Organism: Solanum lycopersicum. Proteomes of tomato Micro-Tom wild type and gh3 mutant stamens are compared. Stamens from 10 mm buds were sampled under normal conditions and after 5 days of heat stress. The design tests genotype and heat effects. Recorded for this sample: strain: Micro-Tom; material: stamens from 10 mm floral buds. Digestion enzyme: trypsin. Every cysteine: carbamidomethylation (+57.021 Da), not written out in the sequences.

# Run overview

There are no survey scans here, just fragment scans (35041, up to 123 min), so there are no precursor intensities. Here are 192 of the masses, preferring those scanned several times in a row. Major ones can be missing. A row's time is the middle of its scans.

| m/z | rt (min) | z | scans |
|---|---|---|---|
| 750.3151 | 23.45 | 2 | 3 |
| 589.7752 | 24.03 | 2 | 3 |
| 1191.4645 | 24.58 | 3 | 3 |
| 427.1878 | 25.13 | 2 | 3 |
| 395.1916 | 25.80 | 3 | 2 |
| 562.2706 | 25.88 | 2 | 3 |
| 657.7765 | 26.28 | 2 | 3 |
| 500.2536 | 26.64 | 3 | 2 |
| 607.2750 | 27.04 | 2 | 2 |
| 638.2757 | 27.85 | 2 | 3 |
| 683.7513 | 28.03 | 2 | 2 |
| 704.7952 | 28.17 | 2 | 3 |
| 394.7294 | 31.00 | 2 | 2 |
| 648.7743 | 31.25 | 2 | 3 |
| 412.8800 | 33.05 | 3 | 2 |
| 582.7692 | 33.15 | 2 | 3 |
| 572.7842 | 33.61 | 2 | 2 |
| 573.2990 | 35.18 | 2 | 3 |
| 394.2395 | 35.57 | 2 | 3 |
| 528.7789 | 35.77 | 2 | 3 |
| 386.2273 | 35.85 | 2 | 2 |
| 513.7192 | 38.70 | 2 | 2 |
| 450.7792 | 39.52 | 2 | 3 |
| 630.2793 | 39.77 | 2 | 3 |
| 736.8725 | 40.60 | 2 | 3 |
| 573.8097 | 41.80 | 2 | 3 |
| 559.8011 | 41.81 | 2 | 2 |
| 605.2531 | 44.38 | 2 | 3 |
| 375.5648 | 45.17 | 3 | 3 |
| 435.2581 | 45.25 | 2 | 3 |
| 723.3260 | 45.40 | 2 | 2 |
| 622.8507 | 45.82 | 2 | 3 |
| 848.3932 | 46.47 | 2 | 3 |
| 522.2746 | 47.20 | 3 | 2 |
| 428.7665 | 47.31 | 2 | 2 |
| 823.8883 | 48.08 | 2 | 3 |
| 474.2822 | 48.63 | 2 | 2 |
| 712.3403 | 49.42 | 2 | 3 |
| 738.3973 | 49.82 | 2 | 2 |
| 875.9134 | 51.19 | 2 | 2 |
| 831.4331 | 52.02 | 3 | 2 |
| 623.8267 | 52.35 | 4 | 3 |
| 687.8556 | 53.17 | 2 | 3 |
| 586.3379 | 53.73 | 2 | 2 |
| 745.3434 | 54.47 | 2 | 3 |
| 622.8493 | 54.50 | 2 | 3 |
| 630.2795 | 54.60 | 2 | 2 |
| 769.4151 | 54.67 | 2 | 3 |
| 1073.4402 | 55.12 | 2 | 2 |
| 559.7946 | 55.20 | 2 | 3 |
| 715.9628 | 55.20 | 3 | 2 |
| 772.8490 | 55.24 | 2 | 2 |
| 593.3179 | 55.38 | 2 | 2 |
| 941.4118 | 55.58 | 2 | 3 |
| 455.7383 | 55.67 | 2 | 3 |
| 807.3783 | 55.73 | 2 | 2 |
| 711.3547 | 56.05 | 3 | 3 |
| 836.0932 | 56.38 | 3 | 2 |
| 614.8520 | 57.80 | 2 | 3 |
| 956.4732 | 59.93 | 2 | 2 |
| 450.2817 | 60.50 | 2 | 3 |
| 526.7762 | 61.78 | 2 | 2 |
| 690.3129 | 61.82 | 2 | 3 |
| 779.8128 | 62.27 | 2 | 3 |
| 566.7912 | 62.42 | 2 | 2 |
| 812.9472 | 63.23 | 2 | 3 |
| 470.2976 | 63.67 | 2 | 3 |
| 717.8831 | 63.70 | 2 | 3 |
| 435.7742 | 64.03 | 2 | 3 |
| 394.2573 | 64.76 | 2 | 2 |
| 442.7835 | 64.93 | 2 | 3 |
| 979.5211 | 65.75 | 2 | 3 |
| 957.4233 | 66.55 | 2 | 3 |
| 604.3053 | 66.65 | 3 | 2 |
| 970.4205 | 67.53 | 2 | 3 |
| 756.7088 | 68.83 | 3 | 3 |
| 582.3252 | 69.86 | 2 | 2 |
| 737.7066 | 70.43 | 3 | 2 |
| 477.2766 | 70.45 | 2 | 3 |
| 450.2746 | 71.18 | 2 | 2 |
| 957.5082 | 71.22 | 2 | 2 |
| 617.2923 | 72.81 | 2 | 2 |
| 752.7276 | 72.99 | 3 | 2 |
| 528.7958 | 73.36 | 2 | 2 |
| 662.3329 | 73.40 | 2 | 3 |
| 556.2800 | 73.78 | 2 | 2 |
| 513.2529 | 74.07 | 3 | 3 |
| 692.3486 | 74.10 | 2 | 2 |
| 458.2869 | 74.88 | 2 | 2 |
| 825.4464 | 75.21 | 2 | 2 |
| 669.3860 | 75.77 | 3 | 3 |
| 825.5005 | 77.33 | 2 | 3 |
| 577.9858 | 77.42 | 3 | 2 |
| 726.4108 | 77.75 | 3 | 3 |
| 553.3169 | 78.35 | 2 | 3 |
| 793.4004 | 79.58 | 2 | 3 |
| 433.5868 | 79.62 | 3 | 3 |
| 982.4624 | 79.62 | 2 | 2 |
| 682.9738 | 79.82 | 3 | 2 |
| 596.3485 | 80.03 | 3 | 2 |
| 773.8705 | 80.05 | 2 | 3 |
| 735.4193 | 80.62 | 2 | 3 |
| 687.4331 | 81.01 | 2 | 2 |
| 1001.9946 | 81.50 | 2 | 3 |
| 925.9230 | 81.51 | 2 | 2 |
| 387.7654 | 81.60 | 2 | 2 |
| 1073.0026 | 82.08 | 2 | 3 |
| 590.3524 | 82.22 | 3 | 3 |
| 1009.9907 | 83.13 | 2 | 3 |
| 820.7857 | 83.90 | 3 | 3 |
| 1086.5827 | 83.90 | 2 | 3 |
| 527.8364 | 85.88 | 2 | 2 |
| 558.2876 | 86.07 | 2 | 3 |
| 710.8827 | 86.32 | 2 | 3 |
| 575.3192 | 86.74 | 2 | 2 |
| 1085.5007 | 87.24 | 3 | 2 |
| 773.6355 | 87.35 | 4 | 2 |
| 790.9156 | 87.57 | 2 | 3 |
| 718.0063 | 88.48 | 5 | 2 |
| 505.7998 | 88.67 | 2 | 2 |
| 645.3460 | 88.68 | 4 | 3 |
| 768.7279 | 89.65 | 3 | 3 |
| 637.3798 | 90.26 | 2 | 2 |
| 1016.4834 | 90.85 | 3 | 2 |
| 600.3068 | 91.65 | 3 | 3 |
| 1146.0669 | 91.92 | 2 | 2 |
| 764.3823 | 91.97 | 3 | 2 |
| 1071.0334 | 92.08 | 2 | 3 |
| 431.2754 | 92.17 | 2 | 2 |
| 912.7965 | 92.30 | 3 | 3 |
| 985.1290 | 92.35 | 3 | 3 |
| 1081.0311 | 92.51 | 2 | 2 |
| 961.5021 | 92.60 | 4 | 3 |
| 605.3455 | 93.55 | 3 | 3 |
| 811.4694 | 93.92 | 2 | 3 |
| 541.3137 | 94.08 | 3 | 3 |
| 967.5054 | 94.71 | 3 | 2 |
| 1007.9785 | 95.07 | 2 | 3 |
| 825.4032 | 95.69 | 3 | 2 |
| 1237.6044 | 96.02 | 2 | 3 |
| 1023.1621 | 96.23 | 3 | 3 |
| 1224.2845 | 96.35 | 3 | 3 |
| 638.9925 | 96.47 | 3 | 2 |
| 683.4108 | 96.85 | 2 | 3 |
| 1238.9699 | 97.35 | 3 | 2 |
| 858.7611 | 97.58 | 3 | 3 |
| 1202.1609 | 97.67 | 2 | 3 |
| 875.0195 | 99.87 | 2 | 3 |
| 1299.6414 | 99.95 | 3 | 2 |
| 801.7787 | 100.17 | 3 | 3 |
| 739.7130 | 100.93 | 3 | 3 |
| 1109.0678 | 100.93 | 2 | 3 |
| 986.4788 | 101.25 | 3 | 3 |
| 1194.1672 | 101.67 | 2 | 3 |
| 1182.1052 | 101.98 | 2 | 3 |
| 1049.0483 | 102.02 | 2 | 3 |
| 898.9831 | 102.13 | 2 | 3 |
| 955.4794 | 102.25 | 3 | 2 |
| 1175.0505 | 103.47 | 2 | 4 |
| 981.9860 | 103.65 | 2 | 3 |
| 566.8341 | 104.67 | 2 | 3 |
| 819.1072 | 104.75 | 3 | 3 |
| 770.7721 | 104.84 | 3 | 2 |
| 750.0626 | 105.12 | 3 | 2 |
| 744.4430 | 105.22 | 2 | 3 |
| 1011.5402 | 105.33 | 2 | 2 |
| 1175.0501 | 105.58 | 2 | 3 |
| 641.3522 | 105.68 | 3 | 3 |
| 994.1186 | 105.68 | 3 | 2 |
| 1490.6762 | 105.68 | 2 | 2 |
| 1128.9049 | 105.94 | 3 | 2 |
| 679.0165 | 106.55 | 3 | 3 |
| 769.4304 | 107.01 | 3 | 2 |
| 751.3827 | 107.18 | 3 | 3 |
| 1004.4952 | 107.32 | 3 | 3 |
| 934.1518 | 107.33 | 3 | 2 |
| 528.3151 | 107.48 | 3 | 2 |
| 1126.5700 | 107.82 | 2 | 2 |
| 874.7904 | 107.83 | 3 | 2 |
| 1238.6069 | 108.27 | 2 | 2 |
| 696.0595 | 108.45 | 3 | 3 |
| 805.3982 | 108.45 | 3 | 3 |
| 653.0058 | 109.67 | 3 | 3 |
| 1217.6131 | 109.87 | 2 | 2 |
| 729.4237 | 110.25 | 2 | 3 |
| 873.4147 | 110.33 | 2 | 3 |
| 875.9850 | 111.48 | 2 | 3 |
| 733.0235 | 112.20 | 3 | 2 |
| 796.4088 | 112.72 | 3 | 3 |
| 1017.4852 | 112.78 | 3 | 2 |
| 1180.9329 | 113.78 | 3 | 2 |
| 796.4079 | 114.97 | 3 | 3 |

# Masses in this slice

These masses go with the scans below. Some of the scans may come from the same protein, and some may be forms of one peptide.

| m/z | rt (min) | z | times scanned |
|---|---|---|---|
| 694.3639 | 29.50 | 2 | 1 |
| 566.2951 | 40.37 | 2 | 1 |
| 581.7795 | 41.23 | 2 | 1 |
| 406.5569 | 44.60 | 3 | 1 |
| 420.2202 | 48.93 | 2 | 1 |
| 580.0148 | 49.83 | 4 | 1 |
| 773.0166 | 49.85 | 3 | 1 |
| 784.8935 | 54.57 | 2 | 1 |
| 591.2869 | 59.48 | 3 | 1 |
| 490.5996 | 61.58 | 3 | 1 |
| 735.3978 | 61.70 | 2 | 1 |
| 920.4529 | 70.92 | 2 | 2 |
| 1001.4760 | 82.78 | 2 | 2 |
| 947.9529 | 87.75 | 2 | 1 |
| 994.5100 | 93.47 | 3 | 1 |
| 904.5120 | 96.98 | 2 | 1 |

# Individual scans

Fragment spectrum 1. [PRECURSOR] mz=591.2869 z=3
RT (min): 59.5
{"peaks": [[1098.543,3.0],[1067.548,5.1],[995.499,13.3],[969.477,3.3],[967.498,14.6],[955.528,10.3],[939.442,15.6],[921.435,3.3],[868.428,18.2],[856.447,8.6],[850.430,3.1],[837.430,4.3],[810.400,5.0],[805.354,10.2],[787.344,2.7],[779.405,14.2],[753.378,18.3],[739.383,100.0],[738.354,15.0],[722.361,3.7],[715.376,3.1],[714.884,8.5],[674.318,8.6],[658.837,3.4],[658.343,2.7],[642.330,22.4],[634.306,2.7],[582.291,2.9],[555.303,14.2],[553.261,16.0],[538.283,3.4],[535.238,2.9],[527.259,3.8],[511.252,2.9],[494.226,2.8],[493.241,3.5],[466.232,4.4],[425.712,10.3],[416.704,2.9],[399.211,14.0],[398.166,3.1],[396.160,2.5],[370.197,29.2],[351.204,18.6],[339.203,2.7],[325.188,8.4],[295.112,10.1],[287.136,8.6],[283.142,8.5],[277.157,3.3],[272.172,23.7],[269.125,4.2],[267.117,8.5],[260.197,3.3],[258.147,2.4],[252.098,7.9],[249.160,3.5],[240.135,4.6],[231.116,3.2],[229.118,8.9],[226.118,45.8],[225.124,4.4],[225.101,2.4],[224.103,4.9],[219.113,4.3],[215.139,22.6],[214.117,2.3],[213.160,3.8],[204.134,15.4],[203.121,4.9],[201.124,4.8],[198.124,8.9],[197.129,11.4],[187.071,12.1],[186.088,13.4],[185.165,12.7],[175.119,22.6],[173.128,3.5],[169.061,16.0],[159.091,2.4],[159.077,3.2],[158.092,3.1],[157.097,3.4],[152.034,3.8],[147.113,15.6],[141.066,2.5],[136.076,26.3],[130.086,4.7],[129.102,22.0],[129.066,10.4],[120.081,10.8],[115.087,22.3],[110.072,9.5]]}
Ions assigned:
y1 +R: 175.119
y3 +SH: 399.211
y5 +GV: 555.303
y6 +S: 642.330
y7 +P: 739.383
y7(2+): 370.197
y8 +E: 868.428
y9 +V: 967.498
y10 +M: 1098.543
b4: 398.166
b5 +L: 511.252
b6 +Y: 674.318
b7 +M: 805.354
y1-NH3: 158.092
y5-NH3: 538.283
y7-NH3: 722.361
y8-H2O: 850.430
y8-H2O(2+): 425.712
b3-H2O: 252.098
b5-H2O: 493.241
b5-NH3: 494.226
b7-H2O: 787.344
int GPQ: 283.142
int PQL: 339.203
imm. H: 110.072
imm. Y: 136.076
Ranked matches:
- DGPQLYMVEPSGVSHR 99%
Source protein: Proteasome subunit alpha type (LOC101253544, A0A3Q7JFP9)

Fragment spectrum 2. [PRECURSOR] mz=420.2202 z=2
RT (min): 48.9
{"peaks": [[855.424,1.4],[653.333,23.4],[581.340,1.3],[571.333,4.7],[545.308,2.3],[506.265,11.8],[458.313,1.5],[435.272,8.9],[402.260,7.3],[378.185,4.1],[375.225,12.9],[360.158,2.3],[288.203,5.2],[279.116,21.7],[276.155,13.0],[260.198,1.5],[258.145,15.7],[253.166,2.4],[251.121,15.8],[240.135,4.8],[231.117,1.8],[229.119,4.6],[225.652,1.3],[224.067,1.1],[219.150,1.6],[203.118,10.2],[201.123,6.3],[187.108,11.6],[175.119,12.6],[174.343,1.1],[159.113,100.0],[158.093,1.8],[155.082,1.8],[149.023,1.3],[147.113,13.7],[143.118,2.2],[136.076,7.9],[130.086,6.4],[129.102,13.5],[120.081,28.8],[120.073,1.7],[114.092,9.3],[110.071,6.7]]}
Ions assigned:
y1 +K: 147.113
y2 +E: 276.155
y3 +V: 375.225
y4 +M: 506.265
y5 +F: 653.333
b2 +SV: 187.108
y1-H2O: 129.102
y1-NH3: 130.086
y2-H2O: 258.145
a2: 159.113
int VE-CO: 201.123
int VE: 229.119
int MV: 231.117
int FM-CO: 251.121
int FM: 279.116
int MVE: 360.158
int VFM: 378.185
imm. F: 120.081
Ranked matches:
- SVFMVEK 99%
Source protein: Pyruvate kinase (LOC101265671, A0A3Q7EDU1)

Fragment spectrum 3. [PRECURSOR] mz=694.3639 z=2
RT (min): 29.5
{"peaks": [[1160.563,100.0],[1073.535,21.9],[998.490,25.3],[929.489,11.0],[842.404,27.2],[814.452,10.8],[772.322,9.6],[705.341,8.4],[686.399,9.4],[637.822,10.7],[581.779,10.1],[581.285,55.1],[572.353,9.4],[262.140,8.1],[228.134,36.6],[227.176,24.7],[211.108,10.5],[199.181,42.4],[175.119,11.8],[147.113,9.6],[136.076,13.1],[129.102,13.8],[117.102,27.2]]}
Ions assigned:
y1 +K: 147.113
y2 +D: 262.140
y6: 705.341
y7 +H: 842.404
y10(2+) +YGV: 581.285
y11(2+) +I: 637.822
b2 +II: 227.176
b9: 998.490
y1-H2O: 129.102
a2: 199.181
imm. Y: 136.076
Ranked matches:
- IIYGVHDEAKDK 99%
Source protein: Proteasome subunit alpha type (LOC101253544, A0A3Q7JFP9)

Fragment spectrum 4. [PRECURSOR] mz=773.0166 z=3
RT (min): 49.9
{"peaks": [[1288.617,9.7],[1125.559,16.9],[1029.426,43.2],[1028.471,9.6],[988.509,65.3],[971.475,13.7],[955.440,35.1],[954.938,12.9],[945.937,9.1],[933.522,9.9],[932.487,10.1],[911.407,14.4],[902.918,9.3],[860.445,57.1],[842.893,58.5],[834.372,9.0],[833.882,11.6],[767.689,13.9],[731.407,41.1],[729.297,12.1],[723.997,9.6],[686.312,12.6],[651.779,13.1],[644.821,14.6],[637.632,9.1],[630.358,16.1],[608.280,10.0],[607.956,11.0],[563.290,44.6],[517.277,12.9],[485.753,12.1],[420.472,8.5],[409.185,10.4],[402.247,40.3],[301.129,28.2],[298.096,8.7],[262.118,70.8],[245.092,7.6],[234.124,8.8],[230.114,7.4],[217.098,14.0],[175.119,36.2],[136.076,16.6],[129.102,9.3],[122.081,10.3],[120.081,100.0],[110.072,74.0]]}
Ions assigned:
y1 +R: 175.119
y3 +NL: 402.247
y4 +D: 517.277
y5 +I: 630.358
y6 +T: 731.407
y7 +E: 860.445
y8 +Q: 988.509
y9 +H: 1125.559
y9(2+): 563.290
y10 +Y: 1288.617
y10(2+): 644.821
y14(2+): 842.893
y15(2+) +H: 911.407
y16(2+) +S: 954.938
y17(2+) +F: 1028.471
y18(3+) +N: 723.997
b2 +FN: 262.118
b3 +F: 409.185
b9: 1029.426
b12(2+) +YHQ: 729.297
y8-NH3: 971.475
y8-H2O(2+): 485.753
y14-H2O(2+): 833.882
y14-NH3(2+): 834.372
y15-NH3(2+): 902.918
y16-H2O(2+): 945.937
b2-NH3: 245.092
a2: 234.124
int YH: 301.129
imm. H: 110.072
imm. F: 120.081
imm. Y: 136.076
Ranked matches:
- FNFSHGSHDYHQETIDNLR 99%
Source protein: Pyruvate kinase (LOC101265671, A0A3Q7EDU1)

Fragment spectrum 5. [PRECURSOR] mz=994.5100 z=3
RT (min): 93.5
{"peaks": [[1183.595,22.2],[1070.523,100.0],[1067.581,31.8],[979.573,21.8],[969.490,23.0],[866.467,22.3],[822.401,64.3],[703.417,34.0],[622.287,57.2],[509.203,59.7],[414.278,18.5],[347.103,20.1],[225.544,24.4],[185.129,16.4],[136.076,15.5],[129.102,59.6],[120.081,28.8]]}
Ions assigned:
y4: 509.203
y5 +L: 622.287
y7 +TV: 822.401
y8 +F: 969.490
y9 +T: 1070.523
y10 +I: 1183.595
b2 +LA: 185.129
b10: 1067.581
y1-H2O: 129.102
int CAD: 347.103
imm. F: 120.081
Ranked matches:
- LAEDVKPQSVILCADGTITFTVLSCDK via the M+1 peak 90%
Source protein: Pyruvate kinase (LOC101265671, A0A3Q7EDU1)

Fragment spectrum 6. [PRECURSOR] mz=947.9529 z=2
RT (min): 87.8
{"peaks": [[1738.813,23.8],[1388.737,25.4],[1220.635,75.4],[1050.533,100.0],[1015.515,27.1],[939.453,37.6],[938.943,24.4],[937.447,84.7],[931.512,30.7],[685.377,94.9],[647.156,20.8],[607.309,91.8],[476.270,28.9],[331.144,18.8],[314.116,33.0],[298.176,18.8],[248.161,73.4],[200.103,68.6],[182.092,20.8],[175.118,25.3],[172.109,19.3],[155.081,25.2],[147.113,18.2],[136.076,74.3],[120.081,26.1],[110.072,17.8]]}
Ions assigned:
y1 +K: 147.113
y2 +T: 248.161
y4 +LD: 476.270
y5 +M: 607.309
y8 +CAV: 937.447
y9 +L: 1050.533
y11 +GI: 1220.635
b2 +QA: 200.103
b3 +M: 331.144
b2-H2O: 182.092
b3-NH3: 314.116
a2: 172.109
prec-H2O(2+): 938.943
prec-NH3(2+): 939.453
Ranked matches:
- QAMENTGILCAVMLDTK 99%
Source protein: Pyruvate kinase (LOC101265671, A0A3Q7EDU1)

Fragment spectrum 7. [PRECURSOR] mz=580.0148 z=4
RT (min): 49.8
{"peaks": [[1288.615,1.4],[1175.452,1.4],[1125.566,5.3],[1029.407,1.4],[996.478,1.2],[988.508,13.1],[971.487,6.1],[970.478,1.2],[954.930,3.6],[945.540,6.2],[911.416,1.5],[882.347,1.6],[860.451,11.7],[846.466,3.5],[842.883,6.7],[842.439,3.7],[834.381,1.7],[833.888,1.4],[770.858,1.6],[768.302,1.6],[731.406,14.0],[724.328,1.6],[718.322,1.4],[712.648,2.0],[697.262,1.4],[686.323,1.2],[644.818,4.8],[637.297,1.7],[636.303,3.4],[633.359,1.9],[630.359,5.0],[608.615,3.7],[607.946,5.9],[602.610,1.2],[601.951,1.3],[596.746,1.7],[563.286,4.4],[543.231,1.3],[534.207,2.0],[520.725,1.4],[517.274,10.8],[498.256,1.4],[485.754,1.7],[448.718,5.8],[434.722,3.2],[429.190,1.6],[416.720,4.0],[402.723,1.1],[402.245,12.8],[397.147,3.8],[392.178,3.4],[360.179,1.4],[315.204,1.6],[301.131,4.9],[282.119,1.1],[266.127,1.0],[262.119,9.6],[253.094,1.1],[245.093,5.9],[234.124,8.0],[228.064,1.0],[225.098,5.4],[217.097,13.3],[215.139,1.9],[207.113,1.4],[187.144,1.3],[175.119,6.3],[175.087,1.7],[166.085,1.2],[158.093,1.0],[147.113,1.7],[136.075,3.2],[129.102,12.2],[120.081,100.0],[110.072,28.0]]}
Same neutral mass as scan 4, in a different charge state and at about the same time. Shared peaks include that scan's y8, y9, y9(2+), y10, y10(2+), y14(2+), y15(2+) and y16(2+).
Ions assigned:
y1 +R: 175.119
y3 +NL: 402.245
y4 +D: 517.274
y5 +I: 630.359
y6 +T: 731.406
y7 +E: 860.451
y8 +Q: 988.508
y9 +H: 1125.566
y9(2+): 563.286
y10 +Y: 1288.615
y10(2+): 644.818
y12(2+) +HD: 770.858
y14(2+) +GS: 842.883
y15(2+) +H: 911.416
y15(3+): 607.946
y16(2+) +S: 954.930
b2 +FN: 262.119
b9: 1029.407
b10(2+) +Y: 596.746
y1-NH3: 158.093
y7-H2O: 842.439
y8-NH3: 971.487
y8-H2O(2+): 485.754
y10-NH3(2+): 636.303
y14-H2O(2+): 833.888
y14-NH3(2+): 834.381
b2-NH3: 245.093
b10-NH3: 1175.452
a2: 234.124
int TI-CO: 187.144
int TI: 215.139
int SH: 225.098
int HD: 253.094
int HQ: 266.127
int SHG: 282.119
int YH: 301.131
int GSHD: 397.147
int YHQ: 429.190
imm. H: 110.072
imm. F: 120.081
imm. Y: 136.075
Ranked matches:
- FNFSHGSHDYHQETIDNLR 99%
Source protein: Pyruvate kinase (LOC101265671, A0A3Q7EDU1)

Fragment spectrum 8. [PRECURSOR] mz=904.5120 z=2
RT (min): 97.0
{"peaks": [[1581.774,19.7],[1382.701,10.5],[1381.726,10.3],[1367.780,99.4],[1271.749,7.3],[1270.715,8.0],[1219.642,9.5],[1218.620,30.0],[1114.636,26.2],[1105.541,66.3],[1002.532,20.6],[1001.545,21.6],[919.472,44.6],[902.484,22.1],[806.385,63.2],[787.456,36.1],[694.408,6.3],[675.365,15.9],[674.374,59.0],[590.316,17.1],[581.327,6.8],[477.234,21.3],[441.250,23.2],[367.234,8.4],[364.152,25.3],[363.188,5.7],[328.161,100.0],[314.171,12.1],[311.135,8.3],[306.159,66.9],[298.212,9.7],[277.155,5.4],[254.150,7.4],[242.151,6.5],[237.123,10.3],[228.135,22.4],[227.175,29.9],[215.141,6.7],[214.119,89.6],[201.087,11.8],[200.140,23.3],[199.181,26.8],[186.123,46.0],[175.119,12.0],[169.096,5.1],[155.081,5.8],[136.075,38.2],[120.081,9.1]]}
Ions assigned:
y3 +TDK: 363.188
y6 +PTL: 674.374
y7 +L: 787.456
y8 +D: 902.484
y9 +V: 1001.545
y10 +I: 1114.636
y12 +GV: 1270.715
y13 +P: 1367.780
b2 +NV: 214.119
b3 +N: 328.161
b4 +L: 441.250
b3-NH3: 311.135
a2: 186.123
int PG: 155.081
int NL-CO: 200.140
int TL: 215.141
int NL: 228.135
int PGV: 254.150
int LPGV: 367.234
int PGVIVD: 581.327
Ranked matches:
- NVNLPGVIVDLPTLTDK 99%
Source protein: Pyruvate kinase (LOC101265671, A0A3Q7EDU1)

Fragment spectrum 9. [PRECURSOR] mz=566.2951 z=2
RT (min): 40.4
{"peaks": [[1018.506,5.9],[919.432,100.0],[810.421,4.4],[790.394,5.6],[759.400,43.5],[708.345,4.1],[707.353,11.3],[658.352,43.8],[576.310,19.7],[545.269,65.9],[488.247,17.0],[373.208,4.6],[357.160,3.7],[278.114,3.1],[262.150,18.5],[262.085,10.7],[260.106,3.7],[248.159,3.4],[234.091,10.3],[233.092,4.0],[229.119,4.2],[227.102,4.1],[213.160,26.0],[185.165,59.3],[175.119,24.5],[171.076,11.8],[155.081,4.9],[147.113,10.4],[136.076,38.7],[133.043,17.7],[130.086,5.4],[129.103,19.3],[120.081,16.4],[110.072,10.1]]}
Ions assigned:
y1 +R: 175.119
y2 +S: 262.150
y4 +PE: 488.247
y5 +G: 545.269
y6 +L: 658.352
y7 +T: 759.400
y8 +C: 919.432
y9 +V: 1018.506
b2 +IV: 213.160
a2: 185.165
int GP: 155.081
int PE: 227.102
int CT-CO: 234.091
int VC: 260.106
int CT: 262.085
imm. C(cam): 133.043
Ranked matches:
- IVCTLGPESR 99%
Source protein: Pyruvate kinase (LOC101265671, A0A3Q7EDU1)

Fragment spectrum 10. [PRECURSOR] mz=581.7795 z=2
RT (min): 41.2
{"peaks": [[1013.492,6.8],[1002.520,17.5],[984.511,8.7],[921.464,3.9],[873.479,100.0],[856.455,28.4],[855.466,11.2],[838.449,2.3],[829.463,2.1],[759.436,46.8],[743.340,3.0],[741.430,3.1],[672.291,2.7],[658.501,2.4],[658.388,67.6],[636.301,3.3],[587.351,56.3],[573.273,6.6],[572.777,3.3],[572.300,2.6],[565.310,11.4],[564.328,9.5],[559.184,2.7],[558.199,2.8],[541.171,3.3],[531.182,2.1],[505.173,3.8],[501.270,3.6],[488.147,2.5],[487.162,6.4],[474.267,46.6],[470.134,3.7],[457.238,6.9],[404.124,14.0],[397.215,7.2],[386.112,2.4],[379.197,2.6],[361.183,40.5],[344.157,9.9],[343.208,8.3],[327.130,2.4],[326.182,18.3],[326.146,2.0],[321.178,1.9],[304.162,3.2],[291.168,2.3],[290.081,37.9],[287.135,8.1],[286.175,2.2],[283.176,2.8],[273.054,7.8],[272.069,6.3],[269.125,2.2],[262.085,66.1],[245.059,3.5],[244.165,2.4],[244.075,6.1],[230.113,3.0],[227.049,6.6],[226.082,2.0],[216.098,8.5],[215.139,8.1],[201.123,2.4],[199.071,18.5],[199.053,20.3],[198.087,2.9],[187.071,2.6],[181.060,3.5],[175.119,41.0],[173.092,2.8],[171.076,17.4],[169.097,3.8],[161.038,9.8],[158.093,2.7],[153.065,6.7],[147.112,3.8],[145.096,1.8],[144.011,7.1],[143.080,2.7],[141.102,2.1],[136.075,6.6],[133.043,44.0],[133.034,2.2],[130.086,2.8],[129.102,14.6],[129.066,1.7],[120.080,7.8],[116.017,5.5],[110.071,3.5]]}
Ions assigned:
y1 +R: 175.119
y2 +E: 304.162
y3 +G: 361.183
y4 +L: 474.267
y5 +L: 587.351
y6 +A: 658.388
y7 +T: 759.436
y8 +N: 873.479
y9 +E: 1002.520
b2 +CE: 290.081
b3 +N: 404.124
b4 +T: 505.173
y1-NH3: 158.093
y2-NH3: 287.135
y3-NH3: 344.157
y4-NH3: 457.238
y7-H2O: 741.430
y8-H2O: 855.466
y8-NH3: 856.455
y9-H2O: 984.511
b2-H2O: 272.069
b3-H2O: 386.112
b4-H2O: 487.162
b4-NH3: 488.147
b5-H2O: 558.199
b5-NH3: 559.184
a1: 133.043
a2: 262.085
prec-H2O(2+): 572.777
prec-NH3(2+): 573.273
int TA-CO: 145.096
int TA: 173.092
int GE: 187.071
int NT-H2O: 198.087
int NT: 216.098
int TAL: 286.175
Ranked matches:
- CENTALLGER 99%
Source protein: Pyruvate kinase (LOC101265671, A0A3Q7EDU1)

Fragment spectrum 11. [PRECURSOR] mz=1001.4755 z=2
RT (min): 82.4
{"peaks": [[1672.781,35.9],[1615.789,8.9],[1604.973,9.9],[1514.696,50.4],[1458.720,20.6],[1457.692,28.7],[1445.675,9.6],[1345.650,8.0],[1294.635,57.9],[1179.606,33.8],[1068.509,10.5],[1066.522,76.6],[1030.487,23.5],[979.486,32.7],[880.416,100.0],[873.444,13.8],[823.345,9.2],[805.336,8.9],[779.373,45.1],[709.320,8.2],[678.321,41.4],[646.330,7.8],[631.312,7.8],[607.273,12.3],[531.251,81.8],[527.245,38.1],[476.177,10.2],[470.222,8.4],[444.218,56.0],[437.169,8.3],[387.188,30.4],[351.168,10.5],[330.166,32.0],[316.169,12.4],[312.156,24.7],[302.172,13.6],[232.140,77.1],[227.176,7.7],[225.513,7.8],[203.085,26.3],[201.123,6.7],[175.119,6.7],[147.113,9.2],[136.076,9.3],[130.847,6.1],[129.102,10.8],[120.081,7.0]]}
Ions assigned:
y1 +R: 175.119
y2 +G: 232.140
y4 +PD: 444.218
y5 +S: 531.251
y6 +F: 678.321
y7 +T: 779.373
y8 +T: 880.416
y9 +V: 979.486
y10 +S: 1066.522
y11 +L: 1179.606
y12 +D: 1294.635
y13 +Y: 1457.692
y14 +G: 1514.696
y16 +GT: 1672.781
b3 +[Acetyl]-SSI: 330.166
b4 +G: 387.188
b8: 823.345
b3-H2O: 312.156
b5-H2O: 470.222
b6-H2O: 527.245
b8-H2O: 805.336
a3: 302.172
int SI: 201.123
int TGYD: 437.169
imm. F: 120.081
imm. Y: 136.076
Ranked matches:
- [Acetyl]-SSIGTGYDLSVTTFSPDGR 99%
Source protein: Proteasome subunit alpha type (LOC101253544, A0A3Q7JFP9)

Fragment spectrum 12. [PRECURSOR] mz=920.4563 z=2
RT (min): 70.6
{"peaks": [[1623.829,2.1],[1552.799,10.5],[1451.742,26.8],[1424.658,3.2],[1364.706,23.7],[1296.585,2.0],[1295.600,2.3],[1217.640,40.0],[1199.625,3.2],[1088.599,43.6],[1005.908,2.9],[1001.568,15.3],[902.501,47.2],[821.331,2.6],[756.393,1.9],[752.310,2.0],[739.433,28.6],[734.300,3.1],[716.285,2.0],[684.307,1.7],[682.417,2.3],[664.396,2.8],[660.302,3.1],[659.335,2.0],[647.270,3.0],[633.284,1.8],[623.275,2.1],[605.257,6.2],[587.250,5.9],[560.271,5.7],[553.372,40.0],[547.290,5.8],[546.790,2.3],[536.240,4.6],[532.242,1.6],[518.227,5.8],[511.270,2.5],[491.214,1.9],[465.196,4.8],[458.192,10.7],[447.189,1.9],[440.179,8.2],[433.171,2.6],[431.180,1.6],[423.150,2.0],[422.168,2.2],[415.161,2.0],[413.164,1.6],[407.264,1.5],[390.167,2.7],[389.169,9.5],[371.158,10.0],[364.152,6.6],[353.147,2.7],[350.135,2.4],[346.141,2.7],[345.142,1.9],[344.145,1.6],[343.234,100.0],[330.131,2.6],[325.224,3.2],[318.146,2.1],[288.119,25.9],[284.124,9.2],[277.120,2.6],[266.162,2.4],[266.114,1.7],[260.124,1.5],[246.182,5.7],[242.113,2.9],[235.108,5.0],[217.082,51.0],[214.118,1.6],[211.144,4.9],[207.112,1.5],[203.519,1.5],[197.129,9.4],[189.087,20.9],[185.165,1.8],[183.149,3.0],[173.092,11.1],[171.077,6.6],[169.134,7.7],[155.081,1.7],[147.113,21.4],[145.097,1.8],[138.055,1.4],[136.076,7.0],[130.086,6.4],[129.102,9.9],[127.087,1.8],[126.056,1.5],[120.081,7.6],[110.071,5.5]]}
Ions assigned:
y1 +K: 147.113
y2 +V: 246.182
y3 +P: 343.234
y5 +PI: 553.372
y6 +E: 682.417
y7 +G: 739.433
y8 +Y: 902.501
y9 +V: 1001.568
y10 +S: 1088.599
y11 +E: 1217.640
y12 +F: 1364.706
y13 +S: 1451.742
y14 +T: 1552.799
y15 +A: 1623.829
b2 +SE: 217.082
b3 +A: 288.119
b4 +T: 389.169
b7 +SFE: 752.310
y1-H2O: 129.102
y1-NH3: 130.086
y3-H2O: 325.224
y11-H2O: 1199.625
b4-H2O: 371.158
b5-H2O: 458.192
b6-H2O: 605.257
b7-H2O: 734.300
b8-H2O: 821.331
a2: 189.087
a3: 260.124
int AT-CO: 145.097
int AT-H2O: 155.081
int PV-CO: 169.134
int AT: 173.092
int PI-CO: 183.149
int PV: 197.129
int SF-CO: 207.112
int PI: 211.144
int SF: 235.108
int GEP-H2O: 266.114
int FE: 277.120
int GEP: 284.124
int SFE-H2O: 346.141
int YGE: 350.135
int SFE: 364.152
int PIPV: 407.264
int YGEP: 447.189
int TSFE: 465.196
imm. F: 120.081
imm. Y: 136.076
Ranked matches:
- SEATSFESVYGEPIPVK 99%
Source protein: Proteasome subunit alpha type (LOC101253544, A0A3Q7JFP9)

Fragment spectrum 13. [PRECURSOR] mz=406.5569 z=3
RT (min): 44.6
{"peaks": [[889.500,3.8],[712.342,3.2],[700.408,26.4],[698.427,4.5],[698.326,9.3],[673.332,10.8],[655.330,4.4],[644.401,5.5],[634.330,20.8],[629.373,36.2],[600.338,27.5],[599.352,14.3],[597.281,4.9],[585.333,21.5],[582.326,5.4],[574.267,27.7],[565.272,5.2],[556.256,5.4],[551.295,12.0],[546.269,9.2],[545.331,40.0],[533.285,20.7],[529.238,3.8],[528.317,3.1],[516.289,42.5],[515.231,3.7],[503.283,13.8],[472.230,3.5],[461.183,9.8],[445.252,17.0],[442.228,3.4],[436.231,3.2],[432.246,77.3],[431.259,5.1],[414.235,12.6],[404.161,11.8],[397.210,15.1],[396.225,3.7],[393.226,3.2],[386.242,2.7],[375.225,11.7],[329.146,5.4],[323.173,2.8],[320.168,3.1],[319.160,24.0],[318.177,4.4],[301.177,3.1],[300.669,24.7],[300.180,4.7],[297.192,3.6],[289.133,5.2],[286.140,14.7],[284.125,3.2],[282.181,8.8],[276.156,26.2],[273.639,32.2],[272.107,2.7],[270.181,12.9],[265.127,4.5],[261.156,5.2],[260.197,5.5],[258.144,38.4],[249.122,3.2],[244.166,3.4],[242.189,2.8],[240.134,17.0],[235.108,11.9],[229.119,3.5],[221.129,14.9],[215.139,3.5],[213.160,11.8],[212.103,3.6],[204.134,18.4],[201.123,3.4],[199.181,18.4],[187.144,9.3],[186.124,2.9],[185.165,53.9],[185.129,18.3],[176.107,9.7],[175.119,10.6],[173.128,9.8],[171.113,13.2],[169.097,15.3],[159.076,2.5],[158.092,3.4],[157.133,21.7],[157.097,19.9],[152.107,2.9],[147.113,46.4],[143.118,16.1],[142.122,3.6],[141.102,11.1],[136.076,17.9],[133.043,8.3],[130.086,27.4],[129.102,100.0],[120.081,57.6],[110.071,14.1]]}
Ions assigned:
y1 +K: 147.113
y2 +E: 276.156
y3 +V: 375.225
y4 +G: 432.246
y5 +L: 545.331
y6 +V: 644.401
b2 +CK: 289.133
b3 +D: 404.161
b4 +G: 461.183
b5 +I: 574.267
b6 +V: 673.332
y1-H2O: 129.102
y1-NH3: 130.086
y2-H2O: 258.144
y4-H2O: 414.235
b2-NH3: 272.107
b5-H2O: 556.256
b6-H2O: 655.330
a1: 133.043
a5: 546.269
int GIV: 270.181
int DGI: 286.140
Ranked matches:
- CKDGIVLGVEK 99%
Source protein: Proteasome subunit alpha type (LOC101253544, A0A3Q7JFP9)

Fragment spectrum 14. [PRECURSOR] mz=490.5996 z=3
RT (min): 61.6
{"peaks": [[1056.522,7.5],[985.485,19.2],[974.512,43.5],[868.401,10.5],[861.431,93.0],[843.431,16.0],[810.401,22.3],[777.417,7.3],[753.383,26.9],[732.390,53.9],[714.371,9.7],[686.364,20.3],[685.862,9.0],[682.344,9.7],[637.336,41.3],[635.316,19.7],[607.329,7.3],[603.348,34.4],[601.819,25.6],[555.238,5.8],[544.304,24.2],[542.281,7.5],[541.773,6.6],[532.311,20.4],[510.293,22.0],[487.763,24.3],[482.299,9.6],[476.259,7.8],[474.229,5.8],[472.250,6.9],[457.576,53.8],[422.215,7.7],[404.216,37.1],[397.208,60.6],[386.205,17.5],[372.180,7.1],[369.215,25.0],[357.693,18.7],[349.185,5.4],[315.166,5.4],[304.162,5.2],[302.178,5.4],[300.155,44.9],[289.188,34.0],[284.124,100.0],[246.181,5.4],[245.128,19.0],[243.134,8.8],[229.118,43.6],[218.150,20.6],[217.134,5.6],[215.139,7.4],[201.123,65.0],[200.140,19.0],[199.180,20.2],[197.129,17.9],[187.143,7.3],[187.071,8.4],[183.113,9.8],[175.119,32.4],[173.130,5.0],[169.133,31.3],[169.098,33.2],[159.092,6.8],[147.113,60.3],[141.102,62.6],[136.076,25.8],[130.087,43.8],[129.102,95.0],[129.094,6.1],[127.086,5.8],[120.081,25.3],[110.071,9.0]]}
Ions assigned:
y1 +K: 147.113
y2 +A: 218.150
y3 +A: 289.188
y4 +D: 404.216
y5 +K: 532.311
y6 +A: 603.348
y6(2+): 302.178
y7 +E: 732.390
y8 +E: 861.431
y9 +L: 974.512
y9(2+): 487.763
y10(2+) +L: 544.304
y11(2+) +D: 601.819
y12(2+) +A: 637.336
y13(2+) +P: 685.862
y13(3+): 457.576
b2 +VP: 197.129
y1-H2O: 129.102
y1-NH3: 130.087
y2-H2O: 200.140
y2-NH3: 201.123
y4-H2O: 386.205
y7-H2O: 714.371
y7-H2O(2+): 357.693
y8-H2O: 843.431
y8-H2O(2+): 422.215
a2: 169.133
int PA-CO: 141.102
int PA: 169.098
int AD: 187.071
int LE-CO: 215.139
int DL: 229.118
int LE: 243.134
int PAD: 284.124
int ADL: 300.155
int AKD: 315.166
int LEE: 372.180
int PADL: 397.208
int PADLL: 510.293
Ranked matches:
- VPADLLEEAKDAAK 99%
Source protein: Proteasome subunit alpha type (LOC101253544, A0A3Q7JFP9)

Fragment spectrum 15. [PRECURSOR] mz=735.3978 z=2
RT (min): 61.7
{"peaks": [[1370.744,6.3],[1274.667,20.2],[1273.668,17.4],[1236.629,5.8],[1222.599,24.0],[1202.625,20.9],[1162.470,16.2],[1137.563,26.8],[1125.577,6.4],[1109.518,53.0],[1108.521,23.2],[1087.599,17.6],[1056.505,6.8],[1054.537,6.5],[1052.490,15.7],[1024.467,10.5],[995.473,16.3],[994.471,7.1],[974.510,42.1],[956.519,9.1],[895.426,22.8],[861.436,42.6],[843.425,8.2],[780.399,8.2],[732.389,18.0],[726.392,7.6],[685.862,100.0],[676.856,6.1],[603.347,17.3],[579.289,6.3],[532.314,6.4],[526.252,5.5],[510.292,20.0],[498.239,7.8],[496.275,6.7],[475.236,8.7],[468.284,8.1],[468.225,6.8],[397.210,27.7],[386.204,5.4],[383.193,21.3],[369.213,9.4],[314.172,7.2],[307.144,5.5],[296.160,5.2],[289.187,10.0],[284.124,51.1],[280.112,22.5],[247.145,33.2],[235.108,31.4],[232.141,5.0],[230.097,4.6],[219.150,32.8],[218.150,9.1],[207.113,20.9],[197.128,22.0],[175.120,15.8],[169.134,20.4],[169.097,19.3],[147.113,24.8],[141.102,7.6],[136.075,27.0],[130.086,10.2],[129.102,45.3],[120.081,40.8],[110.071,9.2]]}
Same neutral mass as scan 14, in a different charge state and at about the same time. The peaks in common include scan 14's y2, y3, y5, y6, y7, y8, y9 and y13(2+).
Ions assigned:
y1 +K: 147.113
y2 +A: 218.150
y3 +A: 289.187
y5 +KD: 532.314
y6 +A: 603.347
y7 +E: 732.389
y8 +E: 861.436
y9 +L: 974.510
y10 +L: 1087.599
y11 +D: 1202.625
y12 +A: 1273.668
y13(2+) +P: 685.862
b2 +VP: 197.128
b4 +AD: 383.193
b5 +L: 496.275
y1-H2O: 129.102
y1-NH3: 130.086
y4-H2O: 386.204
y8-H2O: 843.425
y13-H2O(2+): 676.856
a2: 169.134
a5: 468.284
prec-H2O(2+): 726.392
int PAD: 284.124
int PADL: 397.210
int PADLL: 510.292
y12 13C: 1274.667
Ranked matches:
- VPADLLEEAKDAAK 99%
Source protein: Proteasome subunit alpha type (LOC101253544, A0A3Q7JFP9)

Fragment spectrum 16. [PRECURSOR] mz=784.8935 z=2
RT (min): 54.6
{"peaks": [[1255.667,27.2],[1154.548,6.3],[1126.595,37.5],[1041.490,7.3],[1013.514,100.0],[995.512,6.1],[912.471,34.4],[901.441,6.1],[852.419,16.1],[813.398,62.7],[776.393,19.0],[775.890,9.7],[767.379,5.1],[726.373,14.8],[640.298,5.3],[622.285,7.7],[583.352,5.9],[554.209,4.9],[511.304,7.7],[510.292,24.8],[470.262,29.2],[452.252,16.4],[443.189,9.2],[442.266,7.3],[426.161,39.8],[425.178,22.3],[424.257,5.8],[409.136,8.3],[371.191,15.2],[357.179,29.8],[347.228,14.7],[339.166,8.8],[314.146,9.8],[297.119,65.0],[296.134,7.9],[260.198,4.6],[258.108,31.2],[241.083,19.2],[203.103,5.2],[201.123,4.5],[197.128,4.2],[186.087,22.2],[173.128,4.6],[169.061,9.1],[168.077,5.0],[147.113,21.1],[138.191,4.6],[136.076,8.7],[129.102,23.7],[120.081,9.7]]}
Ions assigned:
y1 +K: 147.113
y2 +I: 260.198
y3 +S: 347.228
y4 +Y: 510.292
y6 +TD: 726.373
y7 +S: 813.398
y8 +V: 912.471
y9 +T: 1013.514
y10 +I: 1126.595
b2 +QG: 186.087
b3 +Q: 314.146
b4 +E: 443.189
y1-H2O: 129.102
y9-H2O: 995.512
b2-H2O: 168.077
b2-NH3: 169.061
b3-H2O: 296.134
b3-NH3: 297.119
b4-H2O: 425.178
b4-NH3: 426.161
b6-NH3: 640.298
b10-H2O: 1041.490
prec-H2O(2+): 775.890
int TV-CO: 173.128
int TV: 201.123
int QE: 258.108
int QEI: 371.191
imm. Y: 136.076
Ranked matches:
- QGQEITVSTDYSIK 99%
Source protein: Pyruvate kinase (LOC101265671, A0A3Q7EDU1)

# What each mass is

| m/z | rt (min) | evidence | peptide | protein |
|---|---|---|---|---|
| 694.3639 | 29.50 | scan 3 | IIYGVHDEAKDK | Proteasome subunit alpha type (A0A3Q7JFP9) |
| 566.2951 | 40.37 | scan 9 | IVCTLGPESR | Pyruvate kinase (A0A3Q7EDU1) |
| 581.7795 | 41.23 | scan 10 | CENTALLGER | Pyruvate kinase (A0A3Q7EDU1) |
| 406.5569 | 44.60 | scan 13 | CKDGIVLGVEK | Proteasome subunit alpha type (A0A3Q7JFP9) |
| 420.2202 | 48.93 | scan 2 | SVFMVEK | Pyruvate kinase (A0A3Q7EDU1) |
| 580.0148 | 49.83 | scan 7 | FNFSHGSHDYHQETIDNLR | Pyruvate kinase (A0A3Q7EDU1) |
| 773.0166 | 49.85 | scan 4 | FNFSHGSHDYHQETIDNLR | Pyruvate kinase (A0A3Q7EDU1) |
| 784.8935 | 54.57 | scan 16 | QGQEITVSTDYSIK | Pyruvate kinase (A0A3Q7EDU1) |
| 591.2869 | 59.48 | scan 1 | DGPQLYMVEPSGVSHR | Proteasome subunit alpha type (A0A3Q7JFP9) |
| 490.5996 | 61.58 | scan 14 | VPADLLEEAKDAAK | Proteasome subunit alpha type (A0A3Q7JFP9) |
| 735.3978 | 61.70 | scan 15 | VPADLLEEAKDAAK | Proteasome subunit alpha type (A0A3Q7JFP9) |
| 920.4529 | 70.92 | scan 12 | SEATSFESVYGEPIPVK | Proteasome subunit alpha type (A0A3Q7JFP9) |
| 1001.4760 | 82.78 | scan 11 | [Acetyl]-SSIGTGYDLSVTTFSPDGR | Proteasome subunit alpha type (A0A3Q7JFP9) |
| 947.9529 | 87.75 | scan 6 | QAMENTGILCAVMLDTK | Pyruvate kinase (A0A3Q7EDU1) |
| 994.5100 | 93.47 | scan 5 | LAEDVKPQSVILCADGTITFTVLSCDK via the M+1 peak | Pyruvate kinase (A0A3Q7EDU1) |
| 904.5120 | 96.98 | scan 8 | NVNLPGVIVDLPTLTDK | Pyruvate kinase (A0A3Q7EDU1) |

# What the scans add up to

- Scans 1, 3, 11, 12, 13, 14 and 15: 6 peptides of Proteasome subunit alpha type (LOC101253544, A0A3Q7JFP9). These scans cover residues 2-20, 42-52, 94-110, 144-159, 196-207 and 227-240 of its 249 residues.
- Scans 2, 4, 5, 6, 7, 8, 9, 10 and 16: 8 peptides of Pyruvate kinase (LOC101265671, A0A3Q7EDU1). These scans cover residues 54-70, 81-116, 135-148, 161-187, 196-205 and 207-223 of its 540 residues.